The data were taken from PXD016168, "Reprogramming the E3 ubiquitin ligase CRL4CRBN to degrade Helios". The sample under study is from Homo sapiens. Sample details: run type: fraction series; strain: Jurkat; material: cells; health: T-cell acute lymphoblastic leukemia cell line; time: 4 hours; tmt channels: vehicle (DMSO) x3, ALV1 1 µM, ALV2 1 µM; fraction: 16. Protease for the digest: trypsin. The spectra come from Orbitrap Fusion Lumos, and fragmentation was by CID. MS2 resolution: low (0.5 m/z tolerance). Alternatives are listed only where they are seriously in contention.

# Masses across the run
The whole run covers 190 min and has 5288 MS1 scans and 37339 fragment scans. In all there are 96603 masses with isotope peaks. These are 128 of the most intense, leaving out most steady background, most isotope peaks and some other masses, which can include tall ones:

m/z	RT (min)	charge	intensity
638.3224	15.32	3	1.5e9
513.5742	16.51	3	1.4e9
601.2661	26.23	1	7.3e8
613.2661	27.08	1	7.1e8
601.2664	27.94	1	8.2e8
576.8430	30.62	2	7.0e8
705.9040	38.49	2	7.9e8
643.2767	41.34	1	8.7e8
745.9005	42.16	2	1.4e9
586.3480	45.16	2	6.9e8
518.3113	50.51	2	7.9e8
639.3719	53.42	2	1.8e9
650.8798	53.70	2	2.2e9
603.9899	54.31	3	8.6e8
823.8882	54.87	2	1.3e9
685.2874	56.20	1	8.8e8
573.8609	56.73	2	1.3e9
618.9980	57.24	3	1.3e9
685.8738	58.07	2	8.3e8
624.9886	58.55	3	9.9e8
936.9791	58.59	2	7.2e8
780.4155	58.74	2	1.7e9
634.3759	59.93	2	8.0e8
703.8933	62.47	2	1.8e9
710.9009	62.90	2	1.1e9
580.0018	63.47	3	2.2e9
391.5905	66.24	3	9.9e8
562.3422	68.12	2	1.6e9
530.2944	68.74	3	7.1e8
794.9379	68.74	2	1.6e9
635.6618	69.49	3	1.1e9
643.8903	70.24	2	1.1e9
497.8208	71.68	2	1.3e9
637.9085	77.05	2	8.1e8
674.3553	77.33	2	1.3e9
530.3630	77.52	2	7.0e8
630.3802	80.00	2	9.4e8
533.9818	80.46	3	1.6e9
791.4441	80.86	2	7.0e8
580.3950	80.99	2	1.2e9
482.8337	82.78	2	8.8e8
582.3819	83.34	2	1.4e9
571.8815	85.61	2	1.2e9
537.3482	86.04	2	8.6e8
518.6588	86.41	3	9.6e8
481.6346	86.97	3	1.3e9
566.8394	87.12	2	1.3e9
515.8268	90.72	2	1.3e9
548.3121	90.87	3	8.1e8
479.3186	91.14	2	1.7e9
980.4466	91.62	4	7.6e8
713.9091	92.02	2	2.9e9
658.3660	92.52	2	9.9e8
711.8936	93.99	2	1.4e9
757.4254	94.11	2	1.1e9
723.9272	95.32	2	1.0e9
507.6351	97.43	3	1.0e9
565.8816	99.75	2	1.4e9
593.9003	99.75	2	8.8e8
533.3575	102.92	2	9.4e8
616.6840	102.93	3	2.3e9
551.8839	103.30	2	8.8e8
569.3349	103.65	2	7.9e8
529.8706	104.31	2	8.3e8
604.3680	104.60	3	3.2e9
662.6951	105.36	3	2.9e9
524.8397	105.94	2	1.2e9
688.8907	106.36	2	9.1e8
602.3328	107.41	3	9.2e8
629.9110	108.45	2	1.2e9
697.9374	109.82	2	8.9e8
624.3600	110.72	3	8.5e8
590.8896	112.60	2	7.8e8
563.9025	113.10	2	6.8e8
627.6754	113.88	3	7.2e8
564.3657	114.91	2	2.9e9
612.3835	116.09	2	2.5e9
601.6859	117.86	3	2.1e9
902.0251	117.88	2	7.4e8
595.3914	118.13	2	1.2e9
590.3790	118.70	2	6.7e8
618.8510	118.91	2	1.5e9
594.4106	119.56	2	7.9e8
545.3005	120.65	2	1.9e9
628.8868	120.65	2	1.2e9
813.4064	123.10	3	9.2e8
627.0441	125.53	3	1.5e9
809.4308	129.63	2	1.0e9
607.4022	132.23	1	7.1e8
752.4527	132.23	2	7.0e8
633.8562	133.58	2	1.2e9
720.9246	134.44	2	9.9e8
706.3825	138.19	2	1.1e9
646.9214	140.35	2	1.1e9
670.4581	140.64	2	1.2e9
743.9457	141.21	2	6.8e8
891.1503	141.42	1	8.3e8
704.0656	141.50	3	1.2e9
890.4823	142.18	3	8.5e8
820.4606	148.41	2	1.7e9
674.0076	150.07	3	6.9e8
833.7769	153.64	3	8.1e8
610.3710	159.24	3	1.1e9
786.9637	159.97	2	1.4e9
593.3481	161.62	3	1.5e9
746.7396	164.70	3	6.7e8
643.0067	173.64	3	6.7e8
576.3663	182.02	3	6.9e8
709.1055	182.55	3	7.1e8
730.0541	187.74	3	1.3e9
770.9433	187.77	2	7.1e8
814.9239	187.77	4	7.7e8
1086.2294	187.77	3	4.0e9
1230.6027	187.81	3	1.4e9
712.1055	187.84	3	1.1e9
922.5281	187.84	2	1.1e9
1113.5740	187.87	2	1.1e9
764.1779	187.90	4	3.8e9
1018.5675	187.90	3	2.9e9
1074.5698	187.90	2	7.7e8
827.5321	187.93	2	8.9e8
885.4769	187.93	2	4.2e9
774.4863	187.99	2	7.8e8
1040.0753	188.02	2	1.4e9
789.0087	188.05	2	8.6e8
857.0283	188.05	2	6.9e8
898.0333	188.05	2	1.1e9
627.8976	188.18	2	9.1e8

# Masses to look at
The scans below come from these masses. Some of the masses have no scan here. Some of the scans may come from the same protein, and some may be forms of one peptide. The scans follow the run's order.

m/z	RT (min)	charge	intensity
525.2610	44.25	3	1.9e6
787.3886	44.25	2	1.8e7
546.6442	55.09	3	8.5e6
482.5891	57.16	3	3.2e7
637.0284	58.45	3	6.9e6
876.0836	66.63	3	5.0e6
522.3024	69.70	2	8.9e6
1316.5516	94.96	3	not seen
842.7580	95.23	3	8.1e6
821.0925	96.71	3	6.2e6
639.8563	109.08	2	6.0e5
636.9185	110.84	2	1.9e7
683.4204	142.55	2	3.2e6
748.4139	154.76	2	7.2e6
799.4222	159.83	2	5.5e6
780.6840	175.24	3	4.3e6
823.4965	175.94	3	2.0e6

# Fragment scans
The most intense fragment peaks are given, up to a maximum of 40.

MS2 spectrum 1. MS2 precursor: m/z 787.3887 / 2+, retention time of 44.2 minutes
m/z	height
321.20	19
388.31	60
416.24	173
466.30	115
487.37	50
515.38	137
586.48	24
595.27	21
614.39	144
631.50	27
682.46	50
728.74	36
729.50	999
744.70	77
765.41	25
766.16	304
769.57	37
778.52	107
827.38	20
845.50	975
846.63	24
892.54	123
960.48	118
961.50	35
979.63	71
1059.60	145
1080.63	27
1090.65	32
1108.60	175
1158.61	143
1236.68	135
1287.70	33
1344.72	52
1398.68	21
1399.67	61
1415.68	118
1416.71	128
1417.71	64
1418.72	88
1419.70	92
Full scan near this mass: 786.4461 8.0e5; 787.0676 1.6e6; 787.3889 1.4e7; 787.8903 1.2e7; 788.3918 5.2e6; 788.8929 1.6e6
Peptide candidates:
1) (tmt)-GEVVDYSEQYR [very strong]
Protein: Histone acetyltransferase KAT6A (KAT6A, Q92794)
Peaks accounted for:
m/z 321.20: y2-NH3
m/z 388.31: a2
m/z 416.24: b2
m/z 466.30: y3
m/z 487.37: a3
m/z 515.38: b3
m/z 586.48: a4
m/z 595.27: y4
m/z 614.39: b4
m/z 682.46: y5
m/z 729.50: b5
m/z 778.52: precursor-H2O++
m/z 827.38: y6-H2O
m/z 845.50: y6
m/z 846.63: y6 isotope
m/z 892.54: b6
m/z 960.48: y7
m/z 979.63: b7
m/z 1059.60: y8
m/z 1080.63: a8
m/z 1090.65: b8-H2O
m/z 1108.60: b8
m/z 1158.61: y9
m/z 1236.68: b9
m/z 1287.70: y10
m/z 1399.67: b10

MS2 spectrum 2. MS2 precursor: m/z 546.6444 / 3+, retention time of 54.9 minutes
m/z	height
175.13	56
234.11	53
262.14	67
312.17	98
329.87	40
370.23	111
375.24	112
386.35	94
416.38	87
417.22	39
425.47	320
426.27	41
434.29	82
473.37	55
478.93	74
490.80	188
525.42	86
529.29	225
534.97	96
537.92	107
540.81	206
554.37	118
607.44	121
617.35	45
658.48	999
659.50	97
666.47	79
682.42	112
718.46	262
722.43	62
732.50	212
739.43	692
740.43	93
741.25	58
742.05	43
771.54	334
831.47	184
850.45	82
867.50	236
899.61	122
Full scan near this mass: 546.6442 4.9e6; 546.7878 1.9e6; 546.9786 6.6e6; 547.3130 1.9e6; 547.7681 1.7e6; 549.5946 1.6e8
Peptide candidates:
1) (tmt)-SVLEIQGQELHR [very strong]
Protein: Coiled-coil domain-containing protein 88B (CCDC88B, A6NC98)
Peaks accounted for:
m/z 175.13: y1
m/z 312.17: y2
m/z 329.87: b4++
m/z 370.23: y6++
m/z 386.35: b5++
m/z 416.38: b2
m/z 425.47: y3 or y7-H2O++
m/z 434.29: y7++
m/z 478.93: b7++
m/z 490.80: y8++
m/z 529.29: b3
m/z 540.81: precursor-H2O+++
m/z 554.37: y4
m/z 607.44: b9++
m/z 658.48: b4
m/z 659.50: b4 isotope
m/z 682.42: y5
m/z 722.43: y6-NH3
m/z 732.50: b11++
m/z 739.43: y6
m/z 740.43: y6 isotope
m/z 771.54: b5
m/z 850.45: y7-NH3
m/z 867.50: y7
m/z 899.61: b6

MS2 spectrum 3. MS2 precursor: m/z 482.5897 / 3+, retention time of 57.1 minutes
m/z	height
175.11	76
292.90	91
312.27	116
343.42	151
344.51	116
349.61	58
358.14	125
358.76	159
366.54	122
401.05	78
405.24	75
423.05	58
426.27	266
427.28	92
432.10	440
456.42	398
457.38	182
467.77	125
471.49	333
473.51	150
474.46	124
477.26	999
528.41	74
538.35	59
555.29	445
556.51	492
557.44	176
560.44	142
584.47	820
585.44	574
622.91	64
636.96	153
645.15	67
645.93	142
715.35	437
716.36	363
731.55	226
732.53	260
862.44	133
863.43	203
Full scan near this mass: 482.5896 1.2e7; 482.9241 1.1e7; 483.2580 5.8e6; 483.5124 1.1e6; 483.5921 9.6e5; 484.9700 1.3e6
Peptide candidates:
1) (tmt)-LLQFC(cam)ENHR [very strong]
Protein: Chromatin assembly factor 1 subunit A (CHAF1A, Q13111)
Peaks accounted for:
m/z 175.11: y1
m/z 292.90: b3++
m/z 312.27: y2
m/z 343.42: b1
m/z 358.14: y5++
m/z 366.54: b4++
m/z 426.27: y3
m/z 427.28: y3 isotope
m/z 432.10: y6++
m/z 456.42: b2
m/z 538.35: y4-NH3
m/z 555.29: y4
m/z 556.51: a3
m/z 584.47: b3
m/z 715.35: y5
m/z 731.55: b4
m/z 862.44: y6

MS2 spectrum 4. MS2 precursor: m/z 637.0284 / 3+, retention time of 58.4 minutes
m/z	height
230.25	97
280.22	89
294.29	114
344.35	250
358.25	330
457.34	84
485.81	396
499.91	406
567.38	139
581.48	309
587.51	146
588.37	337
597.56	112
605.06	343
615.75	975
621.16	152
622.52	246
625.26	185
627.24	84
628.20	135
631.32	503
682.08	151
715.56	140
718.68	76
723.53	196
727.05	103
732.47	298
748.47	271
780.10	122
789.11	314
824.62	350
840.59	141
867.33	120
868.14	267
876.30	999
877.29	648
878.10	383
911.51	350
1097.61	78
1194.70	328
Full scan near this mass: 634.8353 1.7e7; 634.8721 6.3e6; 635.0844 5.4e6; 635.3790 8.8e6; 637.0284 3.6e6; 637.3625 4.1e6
Peptide candidates:
1) (tmt)-K(tmt)QPWYNSTLASR [very strong]
Protein: E3 ubiquitin-protein ligase COP1 (COP1, Q8NHY2)
Peaks accounted for:
m/z 294.29: b1++
m/z 358.25: b2++
m/z 499.91: b4++
m/z 581.48: b5++
m/z 587.51: b1
m/z 631.32: precursor-H2O+++
m/z 682.08: b7++
m/z 715.56: b2
m/z 723.53: b8-H2O++
m/z 732.47: b8++
m/z 748.47: y7
m/z 780.10: b9-H2O++
m/z 789.11: b9++
m/z 824.62: b10++
m/z 868.14: b11++
m/z 911.51: y8
m/z 1097.61: y9
m/z 1194.70: y10

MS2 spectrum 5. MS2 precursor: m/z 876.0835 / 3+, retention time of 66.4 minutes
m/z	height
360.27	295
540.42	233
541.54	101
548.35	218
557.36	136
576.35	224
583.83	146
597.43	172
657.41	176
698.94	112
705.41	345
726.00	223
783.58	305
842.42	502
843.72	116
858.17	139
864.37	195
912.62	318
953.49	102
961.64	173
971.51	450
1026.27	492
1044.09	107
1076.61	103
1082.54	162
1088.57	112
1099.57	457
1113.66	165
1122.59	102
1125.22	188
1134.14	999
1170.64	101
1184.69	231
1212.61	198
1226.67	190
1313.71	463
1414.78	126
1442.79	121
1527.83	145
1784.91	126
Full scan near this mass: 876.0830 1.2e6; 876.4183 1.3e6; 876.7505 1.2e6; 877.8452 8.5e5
Peptide candidates:
1) (tmt)-GPGVGWENSAETLQEHETDANR [very strong]
Protein: Coiled-coil domain-containing protein 88B (CCDC88B, A6NC98)
Peaks accounted for:
m/z 360.27: y3
m/z 540.42: b4
m/z 541.54: b4 isotope
m/z 557.36: b9++
m/z 576.35: y5
m/z 597.43: b5
m/z 657.41: y11++ or b11++
m/z 698.94: b12-H2O++
m/z 705.41: y6
m/z 783.58: b6
m/z 842.42: y7
m/z 858.17: y15++
m/z 912.62: b7
m/z 953.49: y8-H2O
m/z 961.64: b16++
m/z 971.51: y8
m/z 1026.27: b17++
m/z 1044.09: y18++
m/z 1076.61: b18++
m/z 1082.54: y9-NH3
m/z 1099.57: y9
m/z 1113.66: b9
m/z 1125.22: b19-H2O++
m/z 1134.14: b19++
m/z 1170.64: y21++
m/z 1184.69: b10
m/z 1212.61: y10
m/z 1226.67: b21++
m/z 1313.71: y11 or b11
m/z 1414.78: b12
m/z 1442.79: y12
m/z 1527.83: b13
m/z 1784.91: b15

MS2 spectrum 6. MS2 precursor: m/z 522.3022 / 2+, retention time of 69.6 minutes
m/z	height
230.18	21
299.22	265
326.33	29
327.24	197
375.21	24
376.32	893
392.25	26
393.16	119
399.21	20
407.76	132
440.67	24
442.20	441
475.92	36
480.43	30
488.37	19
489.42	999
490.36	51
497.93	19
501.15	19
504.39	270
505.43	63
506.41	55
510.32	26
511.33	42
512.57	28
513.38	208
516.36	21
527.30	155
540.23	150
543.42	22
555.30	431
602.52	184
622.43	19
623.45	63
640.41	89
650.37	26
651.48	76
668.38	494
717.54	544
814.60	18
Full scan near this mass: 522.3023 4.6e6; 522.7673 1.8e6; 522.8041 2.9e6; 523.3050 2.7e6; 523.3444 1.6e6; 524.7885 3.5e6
Peptide candidates: unassigned

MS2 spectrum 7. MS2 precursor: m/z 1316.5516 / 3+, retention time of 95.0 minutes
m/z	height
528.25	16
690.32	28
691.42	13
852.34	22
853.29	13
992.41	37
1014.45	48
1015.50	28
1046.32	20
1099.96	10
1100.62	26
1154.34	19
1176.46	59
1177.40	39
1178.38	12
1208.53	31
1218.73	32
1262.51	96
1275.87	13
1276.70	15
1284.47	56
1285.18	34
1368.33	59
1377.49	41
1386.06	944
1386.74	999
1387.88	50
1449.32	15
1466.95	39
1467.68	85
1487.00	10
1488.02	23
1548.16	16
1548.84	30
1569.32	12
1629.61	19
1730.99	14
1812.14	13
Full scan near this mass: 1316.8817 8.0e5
Peptide candidates: not identified

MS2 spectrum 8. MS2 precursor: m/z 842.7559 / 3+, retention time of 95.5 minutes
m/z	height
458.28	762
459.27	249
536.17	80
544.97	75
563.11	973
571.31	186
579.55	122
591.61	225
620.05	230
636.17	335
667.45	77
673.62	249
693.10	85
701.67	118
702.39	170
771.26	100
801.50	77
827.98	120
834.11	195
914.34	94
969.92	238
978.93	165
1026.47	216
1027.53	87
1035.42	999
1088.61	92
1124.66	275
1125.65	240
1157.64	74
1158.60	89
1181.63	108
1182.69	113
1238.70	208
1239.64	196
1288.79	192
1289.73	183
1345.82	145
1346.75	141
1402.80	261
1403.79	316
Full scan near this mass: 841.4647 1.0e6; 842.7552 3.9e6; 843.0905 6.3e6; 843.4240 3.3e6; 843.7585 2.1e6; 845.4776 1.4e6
Peptide candidates:
1) (tmt)-LGADGAGSTESLGGPPETELPEGR [strong]
Protein: Coiled-coil domain-containing protein 88B (CCDC88B, A6NC98)
Peaks accounted for:
m/z 458.28: y4
m/z 459.27: y4 isotope
m/z 544.97: b10++
m/z 563.11: y10++
m/z 571.31: y5
m/z 591.61: y11++
m/z 620.05: y12++
m/z 636.17: b12-H2O++
m/z 667.45: y13-H2O++
m/z 673.62: b13++
m/z 693.10: b14-H2O++
m/z 801.50: y7
m/z 914.34: b18++
m/z 978.93: b19++
m/z 1035.42: b20++
m/z 1088.61: b10
m/z 1124.66: y10
m/z 1125.65: y10 isotope
m/z 1157.64: b11-H2O
m/z 1181.63: y11
m/z 1238.70: y12
m/z 1239.64: y12 isotope
m/z 1288.79: b12
m/z 1289.73: b12 isotope
m/z 1345.82: b13
m/z 1346.75: b13 isotope
m/z 1402.80: b14

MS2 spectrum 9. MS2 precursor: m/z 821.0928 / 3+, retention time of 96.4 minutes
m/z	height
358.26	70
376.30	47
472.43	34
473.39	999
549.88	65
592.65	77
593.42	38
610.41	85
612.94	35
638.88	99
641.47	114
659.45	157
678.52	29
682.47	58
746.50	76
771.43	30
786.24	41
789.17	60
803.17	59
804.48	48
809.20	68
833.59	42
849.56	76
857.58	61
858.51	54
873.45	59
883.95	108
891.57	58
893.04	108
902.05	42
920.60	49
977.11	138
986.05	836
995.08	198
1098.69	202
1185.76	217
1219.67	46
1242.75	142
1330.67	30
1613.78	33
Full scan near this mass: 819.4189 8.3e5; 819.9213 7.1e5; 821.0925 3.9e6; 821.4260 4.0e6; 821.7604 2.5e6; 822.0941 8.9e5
Peptide candidates:
1) (tmt)-QPSVSEQLSGPSDSSSWPK(tmt) [very strong]
Protein: Little elongation complex subunit 2 (ICE2, Q659A1)
Peaks accounted for:
m/z 358.26: b1
m/z 376.30: y1
m/z 473.39: y2
m/z 549.88: b8++
m/z 610.41: y9++
m/z 612.94: b10-H2O++
m/z 638.88: y10++
m/z 641.47: b4
m/z 659.45: y3
m/z 682.47: y11++
m/z 746.50: y4
m/z 771.43: b13++
m/z 803.17: y13++
m/z 833.59: y5
m/z 849.56: b15-H2O++
m/z 857.58: b6
m/z 893.04: b16-H2O++
m/z 920.60: y6
m/z 986.05: b17-H2O++
m/z 995.08: b17++ or y17-H2O++
m/z 1098.69: b8
m/z 1185.76: b9
m/z 1219.67: y9
m/z 1242.75: b10

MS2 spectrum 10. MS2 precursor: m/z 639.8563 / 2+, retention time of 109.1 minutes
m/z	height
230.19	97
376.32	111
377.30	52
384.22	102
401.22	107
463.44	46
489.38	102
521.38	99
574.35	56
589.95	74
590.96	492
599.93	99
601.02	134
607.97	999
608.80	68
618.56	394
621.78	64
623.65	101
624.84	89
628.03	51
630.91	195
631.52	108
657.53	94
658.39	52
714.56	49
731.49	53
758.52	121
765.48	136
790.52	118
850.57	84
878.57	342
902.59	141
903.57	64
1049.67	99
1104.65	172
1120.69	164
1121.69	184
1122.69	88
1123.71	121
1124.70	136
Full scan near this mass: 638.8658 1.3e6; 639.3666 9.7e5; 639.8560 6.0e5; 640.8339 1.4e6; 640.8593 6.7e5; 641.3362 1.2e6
Peptide candidates:
1) (tmt)-FGSPFIPER [very strong]
Protein: Histone-lysine N-methyltransferase SETD5 (SETD5, Q9C0A6)
Peaks accounted for:
m/z 377.30: b1
m/z 384.22: y3-NH3
m/z 401.22: y3
m/z 521.38: b3
m/z 618.56: b4
m/z 630.91: precursor-H2O++
m/z 758.52: y6
m/z 765.48: b5
m/z 850.57: a6
m/z 878.57: b6
m/z 902.59: y8
m/z 903.57: y8 isotope
m/z 1104.65: b8

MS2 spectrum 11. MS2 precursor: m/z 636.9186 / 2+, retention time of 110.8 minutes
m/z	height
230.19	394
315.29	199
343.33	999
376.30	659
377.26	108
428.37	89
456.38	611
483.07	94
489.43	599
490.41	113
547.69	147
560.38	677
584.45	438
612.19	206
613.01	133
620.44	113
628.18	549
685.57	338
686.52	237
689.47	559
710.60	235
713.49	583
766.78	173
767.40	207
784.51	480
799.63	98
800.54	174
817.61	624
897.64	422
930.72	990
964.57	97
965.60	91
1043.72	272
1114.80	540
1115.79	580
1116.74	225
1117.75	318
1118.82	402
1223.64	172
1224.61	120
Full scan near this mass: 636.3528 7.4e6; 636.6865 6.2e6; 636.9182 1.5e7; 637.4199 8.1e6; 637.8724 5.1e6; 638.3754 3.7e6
Peptide candidates:
1) (tmt)-LLQEALK(tmt) [strong]
Protein: Surfeit locus protein 6 (SURF6, O75683)
Peaks accounted for:
m/z 315.29: a1
m/z 343.33: b1
m/z 376.30: y1
m/z 377.26: y1 isotope
m/z 428.37: a2
m/z 456.38: b2
m/z 489.43: y2
m/z 490.41: y2 isotope
m/z 560.38: y3
m/z 584.45: b3
m/z 628.18: precursor-H2O++
m/z 689.47: y4
m/z 713.49: b4
m/z 767.40: b5-NH3
m/z 784.51: b5
m/z 799.63: y5-H2O
m/z 800.54: y5-NH3
m/z 817.61: y5
m/z 897.64: b6
m/z 930.72: y6

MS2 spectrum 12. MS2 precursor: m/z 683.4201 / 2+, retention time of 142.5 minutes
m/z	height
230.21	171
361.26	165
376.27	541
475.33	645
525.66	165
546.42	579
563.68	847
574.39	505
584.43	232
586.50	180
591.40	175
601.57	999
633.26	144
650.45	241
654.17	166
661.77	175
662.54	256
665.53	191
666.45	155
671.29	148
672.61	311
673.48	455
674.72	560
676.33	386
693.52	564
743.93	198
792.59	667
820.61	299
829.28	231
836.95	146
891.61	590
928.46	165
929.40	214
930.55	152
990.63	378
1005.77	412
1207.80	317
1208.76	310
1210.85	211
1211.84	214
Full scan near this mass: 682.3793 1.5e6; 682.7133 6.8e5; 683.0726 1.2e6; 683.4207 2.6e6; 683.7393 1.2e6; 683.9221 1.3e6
Peptide candidates:
1) (tmt)-MNVVFAVK(tmt) [very strong]
Protein: Vacuolar protein sorting-associated protein 45 (VPS45, Q9NRW7)
Peaks accounted for:
m/z 361.26: b1
m/z 376.27: y1
m/z 475.33: b2 or y2
m/z 546.42: y3 or a3
m/z 574.39: b3
m/z 673.48: b4
m/z 674.72: precursor-H2O++
m/z 693.52: y4
m/z 792.59: y5
m/z 820.61: b5
m/z 891.61: y6
m/z 990.63: b7
m/z 1005.77: y7

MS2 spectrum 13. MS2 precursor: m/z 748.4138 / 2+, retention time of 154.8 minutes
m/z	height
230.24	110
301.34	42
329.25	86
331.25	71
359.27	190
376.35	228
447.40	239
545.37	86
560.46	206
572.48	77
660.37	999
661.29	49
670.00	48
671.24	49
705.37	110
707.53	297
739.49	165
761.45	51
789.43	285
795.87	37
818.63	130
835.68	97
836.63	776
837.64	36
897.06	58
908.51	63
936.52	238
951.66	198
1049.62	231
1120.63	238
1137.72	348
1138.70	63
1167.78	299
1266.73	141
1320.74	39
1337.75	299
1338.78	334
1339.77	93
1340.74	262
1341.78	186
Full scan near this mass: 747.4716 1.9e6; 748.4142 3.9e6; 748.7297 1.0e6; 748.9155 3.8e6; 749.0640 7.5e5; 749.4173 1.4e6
Peptide candidates:
1) (tmt)-EWDEFLAK(tmt) [very strong]
Protein: Chromatin assembly factor 1 subunit A (CHAF1A, Q13111)
Peaks accounted for:
m/z 331.25: a1
m/z 359.27: b1
m/z 376.35: y1
m/z 447.40: y2
m/z 545.37: b2
m/z 560.46: y3
m/z 660.37: b3
m/z 661.29: b3 isotope
m/z 707.53: y4
m/z 739.49: precursor-H2O++
m/z 761.45: a4
m/z 789.43: b4
m/z 818.63: y5-H2O
m/z 836.63: y5
m/z 837.64: y5 isotope
m/z 908.51: a5
m/z 936.52: b5
m/z 951.66: y6
m/z 1049.62: b6
m/z 1120.63: b7
m/z 1137.72: y7
m/z 1138.70: y7 isotope

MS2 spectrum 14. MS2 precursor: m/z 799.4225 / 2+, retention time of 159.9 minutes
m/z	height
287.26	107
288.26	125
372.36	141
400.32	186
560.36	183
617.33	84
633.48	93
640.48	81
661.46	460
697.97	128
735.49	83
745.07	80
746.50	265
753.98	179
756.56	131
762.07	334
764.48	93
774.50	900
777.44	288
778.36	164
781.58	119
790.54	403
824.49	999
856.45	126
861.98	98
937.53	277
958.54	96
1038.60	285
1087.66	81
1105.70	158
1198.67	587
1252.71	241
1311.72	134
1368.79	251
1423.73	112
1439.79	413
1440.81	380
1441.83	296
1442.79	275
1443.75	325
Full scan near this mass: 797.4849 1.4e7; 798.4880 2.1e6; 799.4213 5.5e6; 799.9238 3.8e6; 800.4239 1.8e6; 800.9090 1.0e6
Peptide candidates:
1) (tmt)-GIC(cam)TLPSFFGGGR [very strong]
Protein: APC membrane recruitment protein 1 (AMER1, Q5JTC6)
Peaks accounted for:
m/z 287.26: b1
m/z 372.36: a2
m/z 400.32: b2
m/z 560.36: b3
m/z 633.48: a4
m/z 640.48: y6
m/z 661.46: b4
m/z 746.50: a5
m/z 756.56: b5-H2O
m/z 774.50: b5
m/z 790.54: precursor-H2O++
m/z 824.49: y8
m/z 937.53: y9
m/z 958.54: b7
m/z 1038.60: y10
m/z 1087.66: b8-H2O
m/z 1105.70: b8
m/z 1198.67: y11
m/z 1252.71: b9
m/z 1311.72: y12
m/z 1423.73: b12

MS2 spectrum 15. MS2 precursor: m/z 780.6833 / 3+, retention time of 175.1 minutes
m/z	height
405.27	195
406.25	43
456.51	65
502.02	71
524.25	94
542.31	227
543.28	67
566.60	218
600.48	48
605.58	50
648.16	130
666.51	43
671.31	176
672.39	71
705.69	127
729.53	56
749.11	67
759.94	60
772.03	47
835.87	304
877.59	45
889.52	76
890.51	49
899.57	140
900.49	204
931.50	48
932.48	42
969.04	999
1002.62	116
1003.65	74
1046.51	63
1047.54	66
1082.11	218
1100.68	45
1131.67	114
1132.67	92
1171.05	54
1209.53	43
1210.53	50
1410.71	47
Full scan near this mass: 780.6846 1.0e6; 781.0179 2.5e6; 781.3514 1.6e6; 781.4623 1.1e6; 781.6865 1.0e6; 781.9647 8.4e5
Peptide candidates:
1) (tmt)-QLEEC(cam)IEYDFLEHPEC(cam) [very strong]
Protein: Protein DOP1B (DOP1B, Q9Y3R5)
Peaks accounted for:
m/z 405.27: y3
m/z 406.25: y3 isotope
m/z 542.31: y4
m/z 543.28: y4 isotope
m/z 566.60: b7++
m/z 600.48: b3
m/z 605.58: y9++
m/z 648.16: b8++
m/z 671.31: y5
m/z 672.39: y5 isotope
m/z 705.69: b9++
m/z 729.53: b4
m/z 835.87: b11++
m/z 889.52: b5
m/z 890.51: b5 isotope
m/z 931.50: y7
m/z 1002.62: b6
m/z 1003.65: b6 isotope
m/z 1046.51: y8
m/z 1131.67: b7
m/z 1132.67: b7 isotope
m/z 1209.53: y9

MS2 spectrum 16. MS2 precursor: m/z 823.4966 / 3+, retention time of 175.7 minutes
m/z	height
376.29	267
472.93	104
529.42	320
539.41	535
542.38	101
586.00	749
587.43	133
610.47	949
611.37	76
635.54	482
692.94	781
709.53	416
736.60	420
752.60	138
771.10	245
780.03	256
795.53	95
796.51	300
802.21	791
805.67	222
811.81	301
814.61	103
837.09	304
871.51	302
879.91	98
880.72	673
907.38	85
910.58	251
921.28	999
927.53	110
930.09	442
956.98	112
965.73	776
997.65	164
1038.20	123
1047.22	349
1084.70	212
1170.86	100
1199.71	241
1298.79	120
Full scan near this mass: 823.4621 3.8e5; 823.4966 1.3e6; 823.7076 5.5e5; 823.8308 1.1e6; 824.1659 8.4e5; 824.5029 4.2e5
Peptide candidates:
1) (tmt)-K(tmt)PLFIIVDSSNSVAYK(tmt) [very strong]
Protein: Protein SCAI (SCAI, Q8N9R8)
Peaks accounted for:
m/z 376.29: y1
m/z 472.93: b4++
m/z 529.42: b5++
m/z 539.41: y2
m/z 586.00: b6++
m/z 587.43: b1
m/z 610.47: y3
m/z 611.37: y3 isotope
m/z 635.54: b7++
m/z 692.94: b8++
m/z 709.53: y4
m/z 736.60: b9++
m/z 771.10: b10-H2O++
m/z 780.03: b10++
m/z 796.51: y5
m/z 880.72: b12++
m/z 910.58: y6
m/z 921.28: b13-H2O++
m/z 930.09: b13++
m/z 956.98: b14-H2O++ or b14-NH3++
m/z 965.73: b14++
m/z 997.65: y7
m/z 1038.20: b15-H2O++
m/z 1047.22: b15++
m/z 1084.70: y8
m/z 1170.86: b6
m/z 1199.71: y9
m/z 1298.79: y10

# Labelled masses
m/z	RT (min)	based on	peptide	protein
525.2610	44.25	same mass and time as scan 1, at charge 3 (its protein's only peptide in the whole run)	(tmt)-GEVVDYSEQYR	KAT6A (rests on one peptide)
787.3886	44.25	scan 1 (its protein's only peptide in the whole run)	(tmt)-GEVVDYSEQYR	KAT6A (rests on one peptide)
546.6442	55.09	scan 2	(tmt)-SVLEIQGQELHR	CCDC88B
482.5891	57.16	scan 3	(tmt)-LLQFC(cam)ENHR	CHAF1A
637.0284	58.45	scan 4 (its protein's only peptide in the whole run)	(tmt)-K(tmt)QPWYNSTLASR	COP1 (rests on one peptide)
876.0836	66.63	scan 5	(tmt)-GPGVGWENSAETLQEHETDANR	CCDC88B
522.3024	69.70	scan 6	unknown	-
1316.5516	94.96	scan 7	unknown	-
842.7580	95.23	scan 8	(tmt)-LGADGAGSTESLGGPPETELPEGR	CCDC88B
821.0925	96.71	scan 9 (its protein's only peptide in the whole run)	(tmt)-QPSVSEQLSGPSDSSSWPK(tmt)	ICE2 (rests on one peptide)
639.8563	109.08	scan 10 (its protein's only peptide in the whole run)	(tmt)-FGSPFIPER	SETD5 (rests on one peptide)
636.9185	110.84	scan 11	(tmt)-LLQEALK(tmt)	SURF6
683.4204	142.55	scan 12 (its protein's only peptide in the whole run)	(tmt)-MNVVFAVK(tmt)	VPS45 (rests on one peptide)
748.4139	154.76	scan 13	(tmt)-EWDEFLAK(tmt)	CHAF1A
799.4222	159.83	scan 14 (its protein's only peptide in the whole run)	(tmt)-GIC(cam)TLPSFFGGGR	AMER1 (rests on one peptide)
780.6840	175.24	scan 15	(tmt)-QLEEC(cam)IEYDFLEHPEC(cam)	DOP1B
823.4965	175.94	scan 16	(tmt)-K(tmt)PLFIIVDSSNSVAYK(tmt)	SCAI

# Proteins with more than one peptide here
- Scans 2, 5 and 8: 3 peptides of Coiled-coil domain-containing protein 88B (CCDC88B, A6NC98). These scans cover residues 1037-1048, 1338-1361 and 1436-1457 of its 1476 residues.
- Scans 3 and 13: 2 peptides of Chromatin assembly factor 1 subunit A (CHAF1A, Q13111). These scans cover residues 559-567 and 667-674 of its 956 residues.